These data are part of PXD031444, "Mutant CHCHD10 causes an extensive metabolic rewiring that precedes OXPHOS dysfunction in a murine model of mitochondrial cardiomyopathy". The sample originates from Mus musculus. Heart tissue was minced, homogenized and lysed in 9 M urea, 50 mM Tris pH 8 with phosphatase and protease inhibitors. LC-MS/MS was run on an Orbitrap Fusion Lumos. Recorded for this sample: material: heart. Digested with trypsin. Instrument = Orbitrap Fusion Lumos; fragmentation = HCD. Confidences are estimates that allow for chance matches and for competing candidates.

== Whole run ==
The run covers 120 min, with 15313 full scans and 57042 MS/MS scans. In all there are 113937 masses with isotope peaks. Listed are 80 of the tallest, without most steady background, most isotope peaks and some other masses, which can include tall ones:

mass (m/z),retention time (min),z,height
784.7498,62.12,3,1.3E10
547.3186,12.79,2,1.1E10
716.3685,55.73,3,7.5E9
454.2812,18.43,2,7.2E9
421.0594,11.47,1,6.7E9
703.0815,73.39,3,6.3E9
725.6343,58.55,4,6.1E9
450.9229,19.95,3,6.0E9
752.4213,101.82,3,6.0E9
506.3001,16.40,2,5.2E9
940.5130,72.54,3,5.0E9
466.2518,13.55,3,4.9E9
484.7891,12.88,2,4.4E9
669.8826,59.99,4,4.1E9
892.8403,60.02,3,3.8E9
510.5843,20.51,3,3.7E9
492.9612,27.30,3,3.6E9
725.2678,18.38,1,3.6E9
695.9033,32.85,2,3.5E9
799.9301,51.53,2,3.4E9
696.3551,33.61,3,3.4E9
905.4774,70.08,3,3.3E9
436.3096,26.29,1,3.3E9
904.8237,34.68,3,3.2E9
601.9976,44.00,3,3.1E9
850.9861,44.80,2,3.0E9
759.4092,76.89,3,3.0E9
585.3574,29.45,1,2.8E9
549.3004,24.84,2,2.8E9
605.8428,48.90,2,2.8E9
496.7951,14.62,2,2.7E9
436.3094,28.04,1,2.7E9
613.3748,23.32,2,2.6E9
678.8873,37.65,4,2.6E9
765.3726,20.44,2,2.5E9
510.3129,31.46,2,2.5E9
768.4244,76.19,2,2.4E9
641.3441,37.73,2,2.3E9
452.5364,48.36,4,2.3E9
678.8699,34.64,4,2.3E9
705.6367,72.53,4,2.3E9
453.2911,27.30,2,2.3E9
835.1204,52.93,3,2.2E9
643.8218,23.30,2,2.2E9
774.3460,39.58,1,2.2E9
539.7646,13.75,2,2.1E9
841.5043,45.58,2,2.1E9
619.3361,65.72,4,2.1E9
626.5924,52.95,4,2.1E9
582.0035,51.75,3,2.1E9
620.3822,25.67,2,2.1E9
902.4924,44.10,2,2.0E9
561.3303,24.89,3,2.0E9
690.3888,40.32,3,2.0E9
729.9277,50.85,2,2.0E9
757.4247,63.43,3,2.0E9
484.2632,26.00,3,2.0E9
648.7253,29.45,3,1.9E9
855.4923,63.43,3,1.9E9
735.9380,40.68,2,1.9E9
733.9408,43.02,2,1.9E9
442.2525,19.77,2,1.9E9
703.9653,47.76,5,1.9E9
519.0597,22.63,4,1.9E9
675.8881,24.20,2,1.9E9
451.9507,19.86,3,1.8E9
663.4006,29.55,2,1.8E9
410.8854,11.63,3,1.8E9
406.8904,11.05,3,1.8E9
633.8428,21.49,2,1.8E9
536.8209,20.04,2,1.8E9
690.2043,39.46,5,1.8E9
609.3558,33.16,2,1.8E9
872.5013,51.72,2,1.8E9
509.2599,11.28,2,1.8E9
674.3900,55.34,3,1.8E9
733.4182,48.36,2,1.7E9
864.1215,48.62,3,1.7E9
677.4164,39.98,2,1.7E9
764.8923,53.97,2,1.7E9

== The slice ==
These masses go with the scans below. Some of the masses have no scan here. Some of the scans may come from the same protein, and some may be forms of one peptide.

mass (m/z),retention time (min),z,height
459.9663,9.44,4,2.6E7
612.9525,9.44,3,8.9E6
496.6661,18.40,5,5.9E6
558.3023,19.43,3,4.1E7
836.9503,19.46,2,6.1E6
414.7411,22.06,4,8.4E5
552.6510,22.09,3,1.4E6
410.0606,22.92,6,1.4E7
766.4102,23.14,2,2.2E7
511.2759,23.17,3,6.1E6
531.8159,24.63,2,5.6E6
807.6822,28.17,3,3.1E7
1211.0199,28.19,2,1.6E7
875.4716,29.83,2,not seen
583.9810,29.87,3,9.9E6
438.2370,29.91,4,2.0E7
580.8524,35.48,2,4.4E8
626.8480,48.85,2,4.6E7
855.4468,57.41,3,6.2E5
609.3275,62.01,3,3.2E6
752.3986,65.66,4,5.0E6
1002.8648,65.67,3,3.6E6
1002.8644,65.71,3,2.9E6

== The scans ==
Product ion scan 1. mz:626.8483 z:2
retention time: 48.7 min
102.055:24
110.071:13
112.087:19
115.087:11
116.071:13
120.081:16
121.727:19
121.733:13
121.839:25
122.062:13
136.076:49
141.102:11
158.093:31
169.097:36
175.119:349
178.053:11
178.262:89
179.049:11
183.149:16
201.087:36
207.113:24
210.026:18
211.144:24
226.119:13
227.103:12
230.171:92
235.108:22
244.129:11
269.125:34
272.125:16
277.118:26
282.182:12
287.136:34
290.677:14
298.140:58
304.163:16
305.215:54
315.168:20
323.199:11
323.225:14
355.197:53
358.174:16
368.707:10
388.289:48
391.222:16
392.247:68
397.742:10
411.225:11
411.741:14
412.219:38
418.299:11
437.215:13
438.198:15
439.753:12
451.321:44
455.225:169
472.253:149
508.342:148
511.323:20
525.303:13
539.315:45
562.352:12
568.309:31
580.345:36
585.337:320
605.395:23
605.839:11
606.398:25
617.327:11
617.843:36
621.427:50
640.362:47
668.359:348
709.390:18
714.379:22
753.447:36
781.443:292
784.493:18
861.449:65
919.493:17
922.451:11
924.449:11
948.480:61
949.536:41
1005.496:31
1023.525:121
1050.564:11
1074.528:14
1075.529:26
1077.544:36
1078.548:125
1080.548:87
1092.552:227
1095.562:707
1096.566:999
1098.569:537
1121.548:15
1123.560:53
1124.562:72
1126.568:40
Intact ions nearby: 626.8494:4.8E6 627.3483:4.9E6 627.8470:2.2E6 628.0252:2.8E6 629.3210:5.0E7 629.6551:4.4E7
Top candidate: [TMTpro]-SFQ[Deamidated]LPAER
Confidence: 99%
Alternative assignments: none
From: Nidogen-1 (Nid1, P10493)
What each peak is: {"y1": 175.12, "b3": 668.36, "y5": 585.34, "b4": 781.44, "y4-NH3": 455.23, "y4": 472.25, "b1": 392.25, "y7": 861.45, "internal PAE": 298.14, "cleaved tag": 305.22, "a3": 640.36, "b2": 539.32, "b6": 949.54, "precursor-H2O^2": 617.84, "a4": 753.45, "y2-NH3": 287.14, "y1-NH3": 158.09, "y5-NH3": 568.31, "Imm-E": 102.06, "y6": 714.38, "a2": 511.32, "Imm-R-NH3": 112.09, "y2": 304.16, "y3-NH3": 358.17, "Imm-F": 120.08, "internal LPA": 282.18, "internal Q[Deamidated]LPA": 411.23}

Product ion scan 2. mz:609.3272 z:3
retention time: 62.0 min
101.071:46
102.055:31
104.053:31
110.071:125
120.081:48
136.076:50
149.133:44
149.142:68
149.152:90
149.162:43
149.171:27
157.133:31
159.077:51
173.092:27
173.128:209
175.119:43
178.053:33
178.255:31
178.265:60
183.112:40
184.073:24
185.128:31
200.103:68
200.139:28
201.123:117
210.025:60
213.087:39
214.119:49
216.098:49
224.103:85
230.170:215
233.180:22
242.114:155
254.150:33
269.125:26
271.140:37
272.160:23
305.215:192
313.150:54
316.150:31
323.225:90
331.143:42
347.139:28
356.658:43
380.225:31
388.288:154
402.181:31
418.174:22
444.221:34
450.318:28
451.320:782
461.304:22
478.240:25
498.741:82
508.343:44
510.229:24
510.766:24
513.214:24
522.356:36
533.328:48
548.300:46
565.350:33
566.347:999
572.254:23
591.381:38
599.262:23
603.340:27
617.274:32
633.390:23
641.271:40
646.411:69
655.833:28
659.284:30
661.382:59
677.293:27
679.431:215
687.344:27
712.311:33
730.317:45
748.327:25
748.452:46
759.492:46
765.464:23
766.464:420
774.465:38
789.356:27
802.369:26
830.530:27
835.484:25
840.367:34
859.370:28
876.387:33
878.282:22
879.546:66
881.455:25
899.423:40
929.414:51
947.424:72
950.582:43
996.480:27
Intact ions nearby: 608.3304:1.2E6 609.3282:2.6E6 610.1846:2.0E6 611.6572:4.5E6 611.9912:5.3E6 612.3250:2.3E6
Top candidate: GTTASQMAQALSLDK[TMTpro]
Confidence: 99%
Alternative assignments: none
From: NK13 (Serpinb6b, O08804)
What each peak is: {"y2": 566.35, "y1": 451.32, "y4": 766.46, "y3": 679.43, "internal LS-CO": 173.13, "cleaved tag": 305.22, "b3-H2O": 242.11, "internal LS": 201.12, "b10": 947.42, "internal AQ": 200.10, "y5": 879.55, "b4-H2O": 313.15, "b10-H2O": 929.41, "b2": 159.08, "internal SQ": 216.10, "Imm-Q": 101.07, "y4-H2O": 748.45, "b8-H2O": 730.32, "y6": 950.58, "internal QMA": 331.14, "internal LS-H2O": 183.11, "internal AQA": 271.14, "b9": 876.39, "internal ALS-H2O": 254.15, "Imm-M": 104.05, "internal SLD": 316.15, "internal AL-CO": 157.13, "internal MAQA": 402.18, "internal AL": 185.13, "b7-H2O": 659.28, "internal SQM": 347.14, "internal TA": 173.09, "b7": 677.29, "b8": 748.33, "internal ALS": 272.16, "internal ASQM": 418.17}

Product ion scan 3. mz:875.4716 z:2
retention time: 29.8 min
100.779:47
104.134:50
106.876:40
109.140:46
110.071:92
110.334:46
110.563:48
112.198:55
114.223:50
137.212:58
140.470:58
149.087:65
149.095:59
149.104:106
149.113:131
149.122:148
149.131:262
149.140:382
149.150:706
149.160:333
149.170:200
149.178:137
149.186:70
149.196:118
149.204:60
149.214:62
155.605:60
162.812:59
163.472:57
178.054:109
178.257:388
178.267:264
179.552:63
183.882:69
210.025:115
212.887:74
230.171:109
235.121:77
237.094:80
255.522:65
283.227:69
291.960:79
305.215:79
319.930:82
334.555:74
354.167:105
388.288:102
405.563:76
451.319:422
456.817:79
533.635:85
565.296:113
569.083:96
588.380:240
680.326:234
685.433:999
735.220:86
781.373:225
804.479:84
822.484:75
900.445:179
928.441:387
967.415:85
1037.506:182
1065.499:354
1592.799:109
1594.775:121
Top candidate: [TMTpro]-EMDTFHPHK[TMTpro]
Confidence: 99%
Alternative assignments: none
From: Nidogen-1 (Nid1, P10493)
What each peak is: {"y3": 685.43, "y1": 451.32, "b5": 928.44, "b6": 1065.50, "y2": 588.38, "b3": 680.33, "b4": 781.37, "a6": 1037.51, "a5": 900.45, "b2": 565.30, "Imm-H": 110.07, "y4-H2O": 804.48, "cleaved tag": 305.22, "y4": 822.48}

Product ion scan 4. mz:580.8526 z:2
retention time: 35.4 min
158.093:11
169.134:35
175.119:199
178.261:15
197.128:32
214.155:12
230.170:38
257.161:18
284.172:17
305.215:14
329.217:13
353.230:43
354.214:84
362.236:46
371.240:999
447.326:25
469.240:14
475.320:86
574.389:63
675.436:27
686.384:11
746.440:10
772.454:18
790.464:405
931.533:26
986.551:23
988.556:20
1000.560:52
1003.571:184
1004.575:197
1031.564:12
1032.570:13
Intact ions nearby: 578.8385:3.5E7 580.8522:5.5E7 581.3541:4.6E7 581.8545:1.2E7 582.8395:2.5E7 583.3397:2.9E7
Top candidate: [TMTpro]-GIVTDPVR
Confidence: 99%
Alternative assignments: none
From: Nidogen-1 (Nid1, P10493)
What each peak is: {"y3": 371.24, "b5": 790.46, "y1": 175.12, "b2": 475.32, "y3-NH3": 354.21, "b3": 574.39, "b1": 362.24, "y3-H2O": 353.23, "internal PV-CO": 169.13, "internal PV": 197.13, "b4": 675.44, "a2": 447.33, "b5-H2O": 772.45, "y2-NH3": 257.16, "y4-NH3": 469.24, "cleaved tag": 305.22, "y6": 686.38, "y1-NH3": 158.09}

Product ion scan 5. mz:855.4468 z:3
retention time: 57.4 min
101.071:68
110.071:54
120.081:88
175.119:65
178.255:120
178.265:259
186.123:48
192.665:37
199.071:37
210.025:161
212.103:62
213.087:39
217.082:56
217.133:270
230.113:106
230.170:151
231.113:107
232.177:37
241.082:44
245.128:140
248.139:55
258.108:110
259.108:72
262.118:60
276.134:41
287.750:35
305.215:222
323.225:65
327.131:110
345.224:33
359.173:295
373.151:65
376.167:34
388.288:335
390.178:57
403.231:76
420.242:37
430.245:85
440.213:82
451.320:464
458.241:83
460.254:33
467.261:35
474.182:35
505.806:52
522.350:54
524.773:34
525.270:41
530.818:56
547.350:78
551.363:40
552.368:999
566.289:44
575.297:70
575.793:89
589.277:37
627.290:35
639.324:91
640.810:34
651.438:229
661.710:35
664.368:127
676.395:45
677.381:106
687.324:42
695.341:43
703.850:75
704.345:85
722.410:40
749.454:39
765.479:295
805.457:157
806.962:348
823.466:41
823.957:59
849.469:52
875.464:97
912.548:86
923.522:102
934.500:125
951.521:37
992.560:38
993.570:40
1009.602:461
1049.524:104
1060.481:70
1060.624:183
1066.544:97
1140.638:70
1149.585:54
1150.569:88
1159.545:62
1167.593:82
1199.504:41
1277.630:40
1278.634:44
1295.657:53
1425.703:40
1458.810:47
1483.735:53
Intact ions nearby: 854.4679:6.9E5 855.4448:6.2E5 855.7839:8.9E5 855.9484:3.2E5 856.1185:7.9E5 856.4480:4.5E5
Top candidate: QFNK[TMTpro]EDTQEMPFNVTK[TMTpro]
Confidence: 99%
Alternative assignments: none
From: NK13 (Serpinb6b, O08804)
What each peak is: {"y2": 552.37, "y1": 451.32, "y6": 1009.60, "internal PFN": 359.17, "y4": 765.48, "internal PF-CO": 217.13, "y3": 651.44, "cleaved tag": 305.22, "b4-NH3": 805.46, "internal PF": 245.13, "b5-NH3": 934.50, "internal QE": 258.11, "internal TQ": 230.11, "internal K[TMTpro]ED": 677.38, "b6-NH3": 1049.52, "a5": 923.52, "b6": 1066.54, "b8-H2O^2": 639.32, "b7-NH3^2": 575.79, "Imm-F": 120.08, "b7-NH3": 1150.57, "y5": 912.55, "b9-NH3^2": 704.35, "internal PFNV": 458.24, "b7": 1167.59, "internal NK[TMTpro]": 547.35, "b4-NH3^2": 403.23, "b9-H2O^2": 703.85, "b2-NH3": 259.11, "b7-H2O^2": 575.30, "y7": 1140.64, "a1": 101.07, "b3-NH3": 373.15, "internal TQ-H2O": 212.10, "internal FN": 262.12, "b3": 390.18, "internal DT": 217.08, "a2": 248.14, "b7-H2O": 1149.59, "b8": 1295.66, "internal NK[TMTpro]E": 676.40, "b8-NH3": 1278.63, "internal FNK[TMTpro]E": 823.47, "b6-NH3^2": 525.27, "b2": 276.13, "internal DT-H2O": 199.07, "b5": 951.52, "internal EDTQ": 474.18, "b5-H2O^2": 467.26, "internal MPF": 376.17, "b6-H2O^2": 524.77}

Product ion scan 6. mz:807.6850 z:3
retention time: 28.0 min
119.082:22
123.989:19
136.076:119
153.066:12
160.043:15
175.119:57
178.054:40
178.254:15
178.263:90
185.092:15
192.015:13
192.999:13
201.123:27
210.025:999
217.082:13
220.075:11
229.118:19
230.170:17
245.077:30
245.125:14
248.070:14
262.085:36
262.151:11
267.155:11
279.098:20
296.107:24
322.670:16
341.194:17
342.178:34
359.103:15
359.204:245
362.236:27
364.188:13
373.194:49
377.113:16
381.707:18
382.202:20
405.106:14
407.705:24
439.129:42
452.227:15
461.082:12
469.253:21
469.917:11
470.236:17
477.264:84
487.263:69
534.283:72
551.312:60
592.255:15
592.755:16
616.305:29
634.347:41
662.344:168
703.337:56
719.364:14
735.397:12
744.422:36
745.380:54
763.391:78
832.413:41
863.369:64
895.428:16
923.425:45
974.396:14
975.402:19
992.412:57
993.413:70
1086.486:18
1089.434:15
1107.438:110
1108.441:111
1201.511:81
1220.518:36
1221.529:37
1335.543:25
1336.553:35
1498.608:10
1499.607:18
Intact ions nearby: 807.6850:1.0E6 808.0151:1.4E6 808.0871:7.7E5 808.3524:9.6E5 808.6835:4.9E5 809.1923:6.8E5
Top candidate: [TMTpro]-GDGQTC[Carbamidomethyl]YDIDEC[Carbamidomethyl]SEQPSR
Confidence: 99%
Alternative assignments: none
From: Nidogen-1 (Nid1, P10493)
What each peak is: {"y3": 359.20, "b4": 662.34, "Imm-Y": 136.08, "y9 isotope": 1108.44, "y9": 1107.44, "b2": 477.26, "b8": 1201.51, "b5": 763.39, "b3": 534.28, "y8 isotope": 993.41, "y4": 487.26, "y7": 863.37, "y8": 992.41, "y1": 175.12, "y6": 703.34, "b5-H2O": 745.38, "b6": 923.43, "internal C[Carbamidomethyl]YD": 439.13, "a4": 634.35, "y10 isotope": 1221.53, "internal TC[Carbamidomethyl]": 262.09, "y10": 1220.52, "y11 isotope": 1336.55, "y3-NH3": 342.18, "internal DE": 245.08, "y5": 616.31, "b1": 362.24, "internal DI-CO": 201.12, "y11": 1335.54, "y4-H2O": 469.25, "internal YD": 279.10, "internal DI": 229.12, "y12 isotope": 1499.61, "b7": 1086.49, "y4-NH3": 470.24, "y3-H2O": 341.19, "internal EC[Carbamidomethyl]S": 377.11, "a6": 895.43, "internal PS": 185.09, "internal EC[Carbamidomethyl]S-H2O": 359.10, "y9-H2O": 1089.43, "y2-NH3": 245.13, "y8-H2O": 974.40, "internal DEC[Carbamidomethyl]": 405.11, "internal C[Carbamidomethyl]S": 248.07, "internal SE": 217.08, "a5": 735.40, "y2": 262.15, "internal C[Carbamidomethyl]S-CO": 220.08, "y12": 1498.61}

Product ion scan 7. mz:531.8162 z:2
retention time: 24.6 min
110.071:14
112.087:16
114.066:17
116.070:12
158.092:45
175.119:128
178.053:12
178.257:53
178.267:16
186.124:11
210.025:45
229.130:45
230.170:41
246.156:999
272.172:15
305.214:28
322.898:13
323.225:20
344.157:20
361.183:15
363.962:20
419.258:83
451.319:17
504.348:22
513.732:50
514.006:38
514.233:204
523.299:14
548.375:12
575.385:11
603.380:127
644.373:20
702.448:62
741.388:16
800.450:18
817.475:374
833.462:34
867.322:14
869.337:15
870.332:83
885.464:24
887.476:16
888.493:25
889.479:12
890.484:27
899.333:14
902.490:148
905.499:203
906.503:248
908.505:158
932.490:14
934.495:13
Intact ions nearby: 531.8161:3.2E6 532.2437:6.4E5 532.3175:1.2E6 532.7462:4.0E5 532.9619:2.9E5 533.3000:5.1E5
Top candidate: [TMTpro]-NLAVDAR
Confidence: 95%
Alternative assignments: none
From: Catenin delta-1 (Ctnnd1, P30999)
What each peak is: {"y2": 246.16, "b5": 817.48, "y1": 175.12, "b3": 603.38, "b1": 419.26, "b4": 702.45, "y1-NH3": 158.09, "y2-NH3": 229.13, "cleaved tag": 305.21, "a2": 504.35, "y3-NH3": 344.16, "y6": 644.37, "b5-NH3": 800.45, "Imm-R-NH3": 112.09, "y3": 361.18, "precursor-NH3^2": 523.30, "a3": 575.39}

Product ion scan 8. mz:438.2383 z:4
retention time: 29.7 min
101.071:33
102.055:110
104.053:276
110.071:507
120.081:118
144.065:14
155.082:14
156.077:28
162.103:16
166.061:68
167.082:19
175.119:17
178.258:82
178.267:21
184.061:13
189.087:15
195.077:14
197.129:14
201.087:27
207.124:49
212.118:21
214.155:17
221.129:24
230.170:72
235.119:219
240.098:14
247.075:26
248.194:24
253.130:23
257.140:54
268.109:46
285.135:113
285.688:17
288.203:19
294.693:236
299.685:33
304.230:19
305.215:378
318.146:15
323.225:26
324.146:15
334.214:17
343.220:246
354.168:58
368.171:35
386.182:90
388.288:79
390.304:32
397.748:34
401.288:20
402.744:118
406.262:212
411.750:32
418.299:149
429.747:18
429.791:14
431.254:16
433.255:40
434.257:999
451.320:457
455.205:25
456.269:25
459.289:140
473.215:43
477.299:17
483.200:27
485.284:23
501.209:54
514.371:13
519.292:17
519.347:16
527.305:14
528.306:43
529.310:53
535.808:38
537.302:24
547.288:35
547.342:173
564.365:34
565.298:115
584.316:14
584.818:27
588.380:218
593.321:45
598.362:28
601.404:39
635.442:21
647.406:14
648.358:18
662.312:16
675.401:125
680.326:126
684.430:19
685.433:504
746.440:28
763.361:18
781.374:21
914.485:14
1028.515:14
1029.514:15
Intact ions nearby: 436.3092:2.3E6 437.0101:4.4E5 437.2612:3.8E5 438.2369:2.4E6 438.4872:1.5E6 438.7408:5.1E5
The same neutral mass as scan 3, at another charge and at about the same time. The peaks in common include scan 3's b2, b3, b4, y1, y2 and y3.
Top candidate: [TMTpro]-EMDTFHPHK[TMTpro]
Confidence: 99%
Alternative assignments: none
From: Nidogen-1 (Nid1, P10493)
What each peak is: {"b1": 434.26, "Imm-H": 110.07, "y3": 685.43, "y1": 451.32, "cleaved tag": 305.22, "Imm-M": 104.05, "y3^2": 343.22, "y2^2": 294.69, "internal HP": 235.12, "y2": 588.38, "a1": 406.26, "b3": 680.33, "Imm-F": 120.08, "b2": 565.30, "internal FH": 285.14, "Imm-E": 102.06, "internal TFH": 386.18, "internal DTFH": 501.21, "internal FH-CO": 257.14, "internal HP-CO": 207.12, "y7^2": 593.32, "y6^2": 535.81, "b2-H2O": 547.29, "internal TFH-H2O": 368.17, "y4^2": 411.75, "internal MD": 247.08, "a2": 537.30, "y5^2": 485.28, "b4": 781.37, "b4-H2O": 763.36, "b3-H2O": 662.31, "y7-H2O^2": 584.32}

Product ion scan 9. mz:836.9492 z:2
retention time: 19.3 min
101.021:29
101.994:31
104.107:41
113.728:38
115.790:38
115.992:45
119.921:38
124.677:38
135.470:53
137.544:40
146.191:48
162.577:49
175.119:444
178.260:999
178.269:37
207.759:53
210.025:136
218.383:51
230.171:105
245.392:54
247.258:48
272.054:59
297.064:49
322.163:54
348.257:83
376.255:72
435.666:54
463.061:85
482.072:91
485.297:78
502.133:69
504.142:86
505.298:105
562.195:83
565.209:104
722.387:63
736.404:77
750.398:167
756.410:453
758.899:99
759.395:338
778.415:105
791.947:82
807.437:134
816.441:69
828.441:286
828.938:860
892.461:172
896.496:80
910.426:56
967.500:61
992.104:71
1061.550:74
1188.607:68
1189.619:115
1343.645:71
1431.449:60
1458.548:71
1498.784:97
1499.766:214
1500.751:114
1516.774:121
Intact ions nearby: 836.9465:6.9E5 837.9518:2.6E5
Top candidate: [TMTpro]-AEC[Carbamidomethyl]LNPAQPGRR
Confidence: 99%
Alternative assignments: none
From: Nidogen-1 (Nid1, P10493)
What each peak is: {"y1": 175.12, "precursor-NH3^2": 828.44, "b5": 892.46, "b2": 505.30, "b4": 778.42, "b11": 1498.78, "a1": 348.26, "y4": 485.30, "b1": 376.26, "b8": 1188.61}

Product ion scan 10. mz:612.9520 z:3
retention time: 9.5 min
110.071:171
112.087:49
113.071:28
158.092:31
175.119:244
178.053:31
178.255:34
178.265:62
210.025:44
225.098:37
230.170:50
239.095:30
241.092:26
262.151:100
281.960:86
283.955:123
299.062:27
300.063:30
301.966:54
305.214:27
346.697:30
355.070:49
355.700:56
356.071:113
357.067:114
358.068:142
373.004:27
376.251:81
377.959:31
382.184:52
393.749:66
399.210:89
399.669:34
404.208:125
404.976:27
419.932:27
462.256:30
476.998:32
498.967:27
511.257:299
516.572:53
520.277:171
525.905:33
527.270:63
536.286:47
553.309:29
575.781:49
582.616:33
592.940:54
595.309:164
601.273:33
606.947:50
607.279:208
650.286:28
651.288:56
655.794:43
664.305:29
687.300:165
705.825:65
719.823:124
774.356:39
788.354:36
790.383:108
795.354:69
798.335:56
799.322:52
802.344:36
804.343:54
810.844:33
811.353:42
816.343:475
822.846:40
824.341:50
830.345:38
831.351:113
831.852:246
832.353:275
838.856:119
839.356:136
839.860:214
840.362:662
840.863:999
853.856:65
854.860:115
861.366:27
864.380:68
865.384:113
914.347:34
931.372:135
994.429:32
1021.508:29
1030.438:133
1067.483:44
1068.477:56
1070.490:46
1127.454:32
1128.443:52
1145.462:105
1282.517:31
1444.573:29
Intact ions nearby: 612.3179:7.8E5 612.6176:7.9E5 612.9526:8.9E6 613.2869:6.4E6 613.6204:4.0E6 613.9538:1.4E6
Top candidate: [TMTpro]-AC[Carbamidomethyl]RDVDEC[Carbamidomethyl]QHSR
Confidence: 99%
Alternative assignments: none
From: Nidogen-1 (Nid1, P10493)
What each peak is: {"y6": 816.34, "b6^2": 511.26, "y1": 175.12, "precursor-NH3^3": 607.28, "Imm-H": 110.07, "y5": 687.30, "y7": 931.37, "y8": 1030.44, "b4^2": 404.21, "b9^2": 719.82, "b4-NH3": 790.38, "y9": 1145.46, "y2": 262.15, "y3": 399.21, "b1": 376.25, "y4": 527.27, "y10^2": 651.29, "y6-H2O": 798.34, "y9-NH3": 1128.44, "y3-NH3": 382.18, "y6-NH3": 799.32, "precursor-H2O^3": 606.95, "Imm-R-NH3": 112.09, "b7^2": 575.78, "b2": 536.29, "b8^2": 655.79, "b10^2": 788.35, "y7-NH3": 914.35, "y6-H2O^2": 399.67, "y9-H2O": 1127.45, "y1-NH3": 158.09, "b3^2": 346.70, "y11-NH3": 1444.57, "b6": 1021.51, "cleaved tag": 305.21}

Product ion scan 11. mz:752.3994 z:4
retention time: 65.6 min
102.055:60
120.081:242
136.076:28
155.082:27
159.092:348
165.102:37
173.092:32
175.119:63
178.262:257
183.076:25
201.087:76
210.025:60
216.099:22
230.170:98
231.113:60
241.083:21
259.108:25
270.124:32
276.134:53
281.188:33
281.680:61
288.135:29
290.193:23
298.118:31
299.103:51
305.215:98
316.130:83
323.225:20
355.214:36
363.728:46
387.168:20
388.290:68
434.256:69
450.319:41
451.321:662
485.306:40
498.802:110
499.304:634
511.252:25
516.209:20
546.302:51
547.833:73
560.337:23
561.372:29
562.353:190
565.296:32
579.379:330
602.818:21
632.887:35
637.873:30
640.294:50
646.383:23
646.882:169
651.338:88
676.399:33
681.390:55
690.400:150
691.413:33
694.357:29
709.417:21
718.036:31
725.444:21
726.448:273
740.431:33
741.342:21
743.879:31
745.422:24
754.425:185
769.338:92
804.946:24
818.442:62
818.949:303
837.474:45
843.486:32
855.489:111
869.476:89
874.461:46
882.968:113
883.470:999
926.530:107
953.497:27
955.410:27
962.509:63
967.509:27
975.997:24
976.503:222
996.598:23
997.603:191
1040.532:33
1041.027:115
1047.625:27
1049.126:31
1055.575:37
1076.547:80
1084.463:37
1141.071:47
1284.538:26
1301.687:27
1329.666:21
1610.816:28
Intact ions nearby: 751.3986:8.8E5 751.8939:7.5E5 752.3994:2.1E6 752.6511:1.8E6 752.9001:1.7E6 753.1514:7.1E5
Top candidate: [TMTpro]-EMK[TMTpro]PPTSQEEWEAEFQK[TMTpro]
Confidence: 99%
Alternative assignments: none
From: Heme A synthase COX15 (Cox15, Q8BJ03)
What each peak is: {"b10^2": 883.47, "y1": 451.32, "b3^2": 499.30, "Imm-W": 159.09, "y2": 579.38, "b9^2": 818.95, "y3": 726.45, "Imm-F": 120.08, "b11^2": 976.50, "b3": 997.60, "y2-NH3": 562.35, "b8^2": 754.43, "b6^2": 646.88, "b7^2": 690.40, "b12^2": 1041.03, "y4": 855.49, "y5": 926.53, "cleaved tag": 305.22, "internal EW": 316.13, "b13^2": 1076.55, "internal EA": 201.09, "b4^2": 547.83, "b1": 434.26, "y2-NH3^2": 281.68, "Imm-E": 102.06, "b7-H2O^2": 681.39, "internal FQ": 276.13, "internal PPTSQE": 640.29, "b14^2": 1141.07, "b10-H2O^2": 874.46, "y3^2": 363.73, "y4-H2O": 837.47, "y6": 1055.58, "y3-NH3^2": 355.21, "internal EA-CO": 173.09, "b2": 565.30, "internal EW-H2O": 298.12, "b6-H2O^2": 637.87, "y2-H2O": 561.37, "internal EW-CO": 288.14, "b11-H2O^2": 967.51, "internal PPTSQ": 511.25, "internal EA-H2O": 183.08, "b8-H2O^2": 745.42, "y2^2": 290.19, "internal SQ": 216.10, "y3-NH3": 709.42, "internal WEA": 387.17, "internal EWEA": 516.21}

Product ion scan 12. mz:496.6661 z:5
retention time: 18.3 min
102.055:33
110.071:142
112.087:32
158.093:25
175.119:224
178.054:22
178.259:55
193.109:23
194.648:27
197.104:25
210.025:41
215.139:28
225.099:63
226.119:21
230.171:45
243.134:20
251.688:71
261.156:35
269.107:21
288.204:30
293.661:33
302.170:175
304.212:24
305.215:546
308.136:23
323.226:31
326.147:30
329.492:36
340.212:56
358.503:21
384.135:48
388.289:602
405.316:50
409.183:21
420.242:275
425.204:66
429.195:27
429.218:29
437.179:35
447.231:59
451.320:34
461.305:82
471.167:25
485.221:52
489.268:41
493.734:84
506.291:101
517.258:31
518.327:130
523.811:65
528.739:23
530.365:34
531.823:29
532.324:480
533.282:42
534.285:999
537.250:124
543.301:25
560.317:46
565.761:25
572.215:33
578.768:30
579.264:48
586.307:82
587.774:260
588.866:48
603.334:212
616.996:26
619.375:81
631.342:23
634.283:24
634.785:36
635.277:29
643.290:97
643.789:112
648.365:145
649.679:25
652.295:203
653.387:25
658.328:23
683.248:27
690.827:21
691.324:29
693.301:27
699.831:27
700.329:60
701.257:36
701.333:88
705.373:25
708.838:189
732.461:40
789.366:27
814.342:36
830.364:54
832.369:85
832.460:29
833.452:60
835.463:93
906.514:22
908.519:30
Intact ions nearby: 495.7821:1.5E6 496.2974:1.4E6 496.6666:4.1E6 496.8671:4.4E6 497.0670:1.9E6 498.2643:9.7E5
Top candidate: [TMTpro]-DNPK[TMTpro]IETSHMDGTNRR
Confidence: 99%
Alternative assignments: none
From: Nidogen-1 (Nid1, P10493)
What each peak is: {"b2": 534.29, "cleaved tag": 305.22, "b4^2": 532.32, "b1": 420.24, "y10^2": 587.77, "y1": 175.12, "y5": 603.33, "y11^2": 652.30, "y12^2": 708.84, "y5^2": 302.17, "Imm-H": 110.07, "y9^2": 537.25, "y11-H2O^2 isotope": 643.79, "a2": 506.29, "y11-H2O^2": 643.29, "y6-NH3": 701.33, "y7-NH3": 832.37, "y8^2": 493.73, "y5-NH3": 586.31, "y7^2": 425.20, "b4-NH3^2": 523.81, "internal SH": 225.10, "y12-NH3^2": 700.33, "y8-NH3^2": 485.22, "b5^2": 588.87, "internal HMD": 384.14, "y10-NH3^2": 579.26, "y8^3": 329.49, "internal PK[TMTpro]": 530.37, "Imm-E": 102.06, "Imm-R-NH3": 112.09, "b2-NH3": 517.26, "y10-H2O^2": 578.77, "internal TSH": 326.15, "internal GTNR": 429.22, "internal IE-CO": 215.14, "y12-H2O^2": 699.83, "y13^3": 617.00, "y1-NH3": 158.09, "internal SHMD": 471.17, "internal SH-CO": 197.10, "b6^2": 653.39, "y9-NH3^2": 528.74, "b3": 631.34, "internal TSH-H2O": 308.14, "y9^3": 358.50, "internal HM": 269.11, "internal IE": 243.13}

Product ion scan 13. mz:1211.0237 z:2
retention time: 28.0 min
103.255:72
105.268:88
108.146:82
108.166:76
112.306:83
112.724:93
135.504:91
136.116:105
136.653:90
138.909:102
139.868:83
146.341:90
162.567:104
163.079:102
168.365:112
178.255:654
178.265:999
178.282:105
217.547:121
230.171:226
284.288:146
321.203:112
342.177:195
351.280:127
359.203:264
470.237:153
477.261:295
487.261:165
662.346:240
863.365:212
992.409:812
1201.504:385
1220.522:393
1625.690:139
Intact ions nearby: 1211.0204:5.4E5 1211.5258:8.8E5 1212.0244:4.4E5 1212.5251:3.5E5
Same neutral mass as scan 6, at another charge and at about the same time. Recurring here: scan 6's b2, b4, b8, y3, y4, y7, y8 and y10.
Top candidate: [TMTpro]-GDGQTC[Carbamidomethyl]YDIDEC[Carbamidomethyl]SEQPSR
Confidence: 90%
Alternative assignments: none
From: Nidogen-1 (Nid1, P10493)
What each peak is: {"y8": 992.41, "y10": 1220.52, "b8": 1201.50, "b2": 477.26, "y3": 359.20, "b4": 662.35, "y7": 863.37, "y3-NH3": 342.18, "y4": 487.26, "y4-NH3": 470.24}

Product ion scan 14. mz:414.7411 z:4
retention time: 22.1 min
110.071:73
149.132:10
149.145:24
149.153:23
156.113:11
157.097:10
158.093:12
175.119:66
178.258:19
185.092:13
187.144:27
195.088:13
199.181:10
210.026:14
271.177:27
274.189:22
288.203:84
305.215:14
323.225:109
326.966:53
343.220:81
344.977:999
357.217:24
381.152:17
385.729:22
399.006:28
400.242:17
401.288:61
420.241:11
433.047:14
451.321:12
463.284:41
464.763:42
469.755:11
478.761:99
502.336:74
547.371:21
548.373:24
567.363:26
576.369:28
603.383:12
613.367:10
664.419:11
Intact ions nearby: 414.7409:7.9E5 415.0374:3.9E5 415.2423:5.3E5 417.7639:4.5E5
Top candidate: [TMTpro]-ASLHGGEPTTIIR
Confidence: 99%
Alternative assignments: none
From: Nidogen-1 (Nid1, P10493)
What each peak is: {"b7^2": 478.76, "y2": 288.20, "y4": 502.34, "Imm-H": 110.07, "y1": 175.12, "y3": 401.29, "b2": 463.28, "b3": 576.37, "y2-NH3": 271.18, "a3": 548.37, "b4^2": 357.22, "b5^2": 385.73, "internal HGGE": 381.15, "cleaved tag": 305.22, "y1-NH3": 158.09, "y5": 603.38, "b7-H2O^2": 469.76}

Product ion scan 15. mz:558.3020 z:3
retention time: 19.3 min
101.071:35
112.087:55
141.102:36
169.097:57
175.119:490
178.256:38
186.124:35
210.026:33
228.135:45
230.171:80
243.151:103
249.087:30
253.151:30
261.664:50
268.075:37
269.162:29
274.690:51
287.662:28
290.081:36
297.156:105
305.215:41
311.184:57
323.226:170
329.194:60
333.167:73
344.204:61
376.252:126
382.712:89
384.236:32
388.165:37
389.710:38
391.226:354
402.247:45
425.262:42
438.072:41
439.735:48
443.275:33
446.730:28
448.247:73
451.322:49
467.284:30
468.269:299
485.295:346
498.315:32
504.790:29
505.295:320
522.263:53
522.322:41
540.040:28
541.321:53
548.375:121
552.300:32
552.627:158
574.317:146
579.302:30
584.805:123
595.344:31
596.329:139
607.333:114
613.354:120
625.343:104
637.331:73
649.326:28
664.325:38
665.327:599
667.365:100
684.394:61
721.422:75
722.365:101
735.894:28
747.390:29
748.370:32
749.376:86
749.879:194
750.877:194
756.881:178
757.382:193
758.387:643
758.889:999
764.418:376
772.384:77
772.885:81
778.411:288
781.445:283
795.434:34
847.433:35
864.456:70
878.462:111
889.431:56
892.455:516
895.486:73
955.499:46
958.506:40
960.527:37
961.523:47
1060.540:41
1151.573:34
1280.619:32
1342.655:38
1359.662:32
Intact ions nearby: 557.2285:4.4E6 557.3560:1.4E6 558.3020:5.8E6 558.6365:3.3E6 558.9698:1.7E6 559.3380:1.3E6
Same neutral mass as scan 9, in a different charge state and at about the same time. The peaks in common include scan 9's b1, b2, b4, b5, y1 and y4.
Top candidate: [TMTpro]-AEC[Carbamidomethyl]LNPAQPGRR
Confidence: 99%
Alternative assignments: none
From: Nidogen-1 (Nid1, P10493)
What each peak is: {"b3": 665.33, "b5": 892.46, "y1": 175.12, "y7-NH3": 764.42, "y7^2": 391.23, "y4": 485.30, "b2": 505.30, "y4-NH3": 468.27, "b4": 778.41, "y7": 781.45, "precursor-NH3^3": 552.63, "y5-NH3": 596.33, "b1": 376.25, "y10^2": 584.81, "y5": 613.35, "internal PAQPGR": 607.33, "y8-NH3": 878.46, "internal PAQ": 297.16, "y4^2": 243.15, "y6-NH3": 667.37, "y7-NH3^2": 382.71, "y8": 895.49, "a3": 637.33, "y8^2": 448.25, "a5": 864.46, "y6": 684.39, "internal PGR": 311.18, "internal PA": 169.10, "Imm-R-NH3": 112.09, "y8-NH3^2": 439.74, "internal LN": 228.14, "b7": 1060.54, "cleaved tag": 305.22, "internal C[Carbamidomethyl]LN": 388.17, "internal PA-CO": 141.10, "internal EC[Carbamidomethyl]": 290.08, "Imm-Q": 101.07, "y10-NH3": 1151.57, "precursor-H2O^3": 552.30, "y11-NH3": 1280.62, "y4-H2O": 467.28, "y9^2": 504.79, "y11^2": 649.33}

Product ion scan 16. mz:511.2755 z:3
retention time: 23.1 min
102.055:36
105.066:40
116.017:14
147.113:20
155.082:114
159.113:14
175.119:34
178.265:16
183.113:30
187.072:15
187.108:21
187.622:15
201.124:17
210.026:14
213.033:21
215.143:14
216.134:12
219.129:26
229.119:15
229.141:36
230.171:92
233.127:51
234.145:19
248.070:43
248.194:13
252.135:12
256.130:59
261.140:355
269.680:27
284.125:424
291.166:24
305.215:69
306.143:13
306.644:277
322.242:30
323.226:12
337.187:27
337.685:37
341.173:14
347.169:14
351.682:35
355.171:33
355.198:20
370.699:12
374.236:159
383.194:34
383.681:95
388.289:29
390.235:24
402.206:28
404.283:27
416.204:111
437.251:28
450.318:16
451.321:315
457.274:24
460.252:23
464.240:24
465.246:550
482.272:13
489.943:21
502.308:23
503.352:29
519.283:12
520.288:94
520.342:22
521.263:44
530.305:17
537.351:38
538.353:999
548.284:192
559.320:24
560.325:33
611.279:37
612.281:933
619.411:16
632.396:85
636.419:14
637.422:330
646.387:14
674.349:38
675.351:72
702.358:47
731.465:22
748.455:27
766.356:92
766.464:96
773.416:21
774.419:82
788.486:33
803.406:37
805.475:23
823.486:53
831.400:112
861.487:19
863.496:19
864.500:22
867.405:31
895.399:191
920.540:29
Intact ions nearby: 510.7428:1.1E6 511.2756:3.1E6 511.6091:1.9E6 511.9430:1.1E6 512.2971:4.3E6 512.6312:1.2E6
Top candidate: [TMTpro]-C[Carbamidomethyl]M[Oxidation]PGEVSK[TMTpro]
Confidence: 99%
Alternative assignments: none
From: Nidogen-1 (Nid1, P10493)
What each peak is: {"y2": 538.35, "b2": 612.28, "b1": 465.25, "internal PGE": 284.13, "y3": 637.42, "y1": 451.32, "b2-CH4SO": 548.28, "b5": 895.40, "internal PG": 155.08, "b5-CH4SO": 831.40, "y4": 766.46, "b4": 766.36, "cleaved tag": 305.22, "y5": 823.49, "b4-CH4SO": 702.36, "Imm-E": 102.06, "internal PGEV": 383.19, "a5": 867.41, "y6": 920.54, "a1": 437.25, "y2^2": 269.68, "y4-H2O": 748.46, "y5-H2O": 805.48, "y2-H2O": 520.34, "precursor-CH4SO^3": 489.94, "internal VS": 187.11, "internal EV-CO": 201.12, "y3-H2O": 619.41, "internal GE": 187.07, "internal EV": 229.12, "internal VS-CO": 159.11}

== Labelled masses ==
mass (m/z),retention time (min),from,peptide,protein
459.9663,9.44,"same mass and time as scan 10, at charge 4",[TMTpro]-AC[Carbamidomethyl]RDVDEC[Carbamidomethyl]QHSR,Nid1
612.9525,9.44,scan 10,[TMTpro]-AC[Carbamidomethyl]RDVDEC[Carbamidomethyl]QHSR,Nid1
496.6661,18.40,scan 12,[TMTpro]-DNPK[TMTpro]IETSHMDGTNRR,Nid1
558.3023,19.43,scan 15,[TMTpro]-AEC[Carbamidomethyl]LNPAQPGRR,Nid1
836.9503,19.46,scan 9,[TMTpro]-AEC[Carbamidomethyl]LNPAQPGRR,Nid1
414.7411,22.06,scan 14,[TMTpro]-ASLHGGEPTTIIR,Nid1
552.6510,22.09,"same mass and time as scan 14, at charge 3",[TMTpro]-ASLHGGEPTTIIR,Nid1
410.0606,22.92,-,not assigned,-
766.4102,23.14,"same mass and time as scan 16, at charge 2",[TMTpro]-C[Carbamidomethyl]M[Oxidation]PGEVSK[TMTpro],Nid1
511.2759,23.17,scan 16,[TMTpro]-C[Carbamidomethyl]M[Oxidation]PGEVSK[TMTpro],Nid1
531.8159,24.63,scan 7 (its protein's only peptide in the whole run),[TMTpro]-NLAVDAR,Ctnnd1 (rests on one peptide)
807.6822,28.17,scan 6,[TMTpro]-GDGQTC[Carbamidomethyl]YDIDEC[Carbamidomethyl]SEQPSR,Nid1
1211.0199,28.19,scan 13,[TMTpro]-GDGQTC[Carbamidomethyl]YDIDEC[Carbamidomethyl]SEQPSR,Nid1
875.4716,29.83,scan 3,[TMTpro]-EMDTFHPHK[TMTpro],Nid1
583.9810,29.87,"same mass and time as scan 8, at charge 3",[TMTpro]-EMDTFHPHK[TMTpro],Nid1
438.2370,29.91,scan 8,[TMTpro]-EMDTFHPHK[TMTpro],Nid1
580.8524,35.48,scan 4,[TMTpro]-GIVTDPVR,Nid1
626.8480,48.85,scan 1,[TMTpro]-SFQ[Deamidated]LPAER,Nid1
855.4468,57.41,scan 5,QFNK[TMTpro]EDTQEMPFNVTK[TMTpro],Serpinb6b
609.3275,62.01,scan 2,GTTASQMAQALSLDK[TMTpro],Serpinb6b
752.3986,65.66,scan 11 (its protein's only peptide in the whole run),[TMTpro]-EMK[TMTpro]PPTSQEEWEAEFQK[TMTpro],Cox15 (rests on one peptide)
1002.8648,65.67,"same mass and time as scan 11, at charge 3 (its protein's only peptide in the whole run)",[TMTpro]-EMK[TMTpro]PPTSQEEWEAEFQK[TMTpro],Cox15 (rests on one peptide)
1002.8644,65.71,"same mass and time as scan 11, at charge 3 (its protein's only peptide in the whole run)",[TMTpro]-EMK[TMTpro]PPTSQEEWEAEFQK[TMTpro],Cox15 (rests on one peptide)

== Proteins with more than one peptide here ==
- Scans 1, 3, 4, 6, 8, 9, 10, 12, 13, 14, 15 and 16: 9 peptides of Nidogen-1 (Nid1, P10493). These scans cover residues 350-357, 701-718, 797-808, 837-844, 1003-1015, 1066-1073, 1084-1099, 1131-1142 and 1181-1189 of its 1245 residues.
- Scans 2 and 5: 2 peptides of NK13 (Serpinb6b, O08804). These scans cover residues 47-61 and 178-193 of its 377 residues.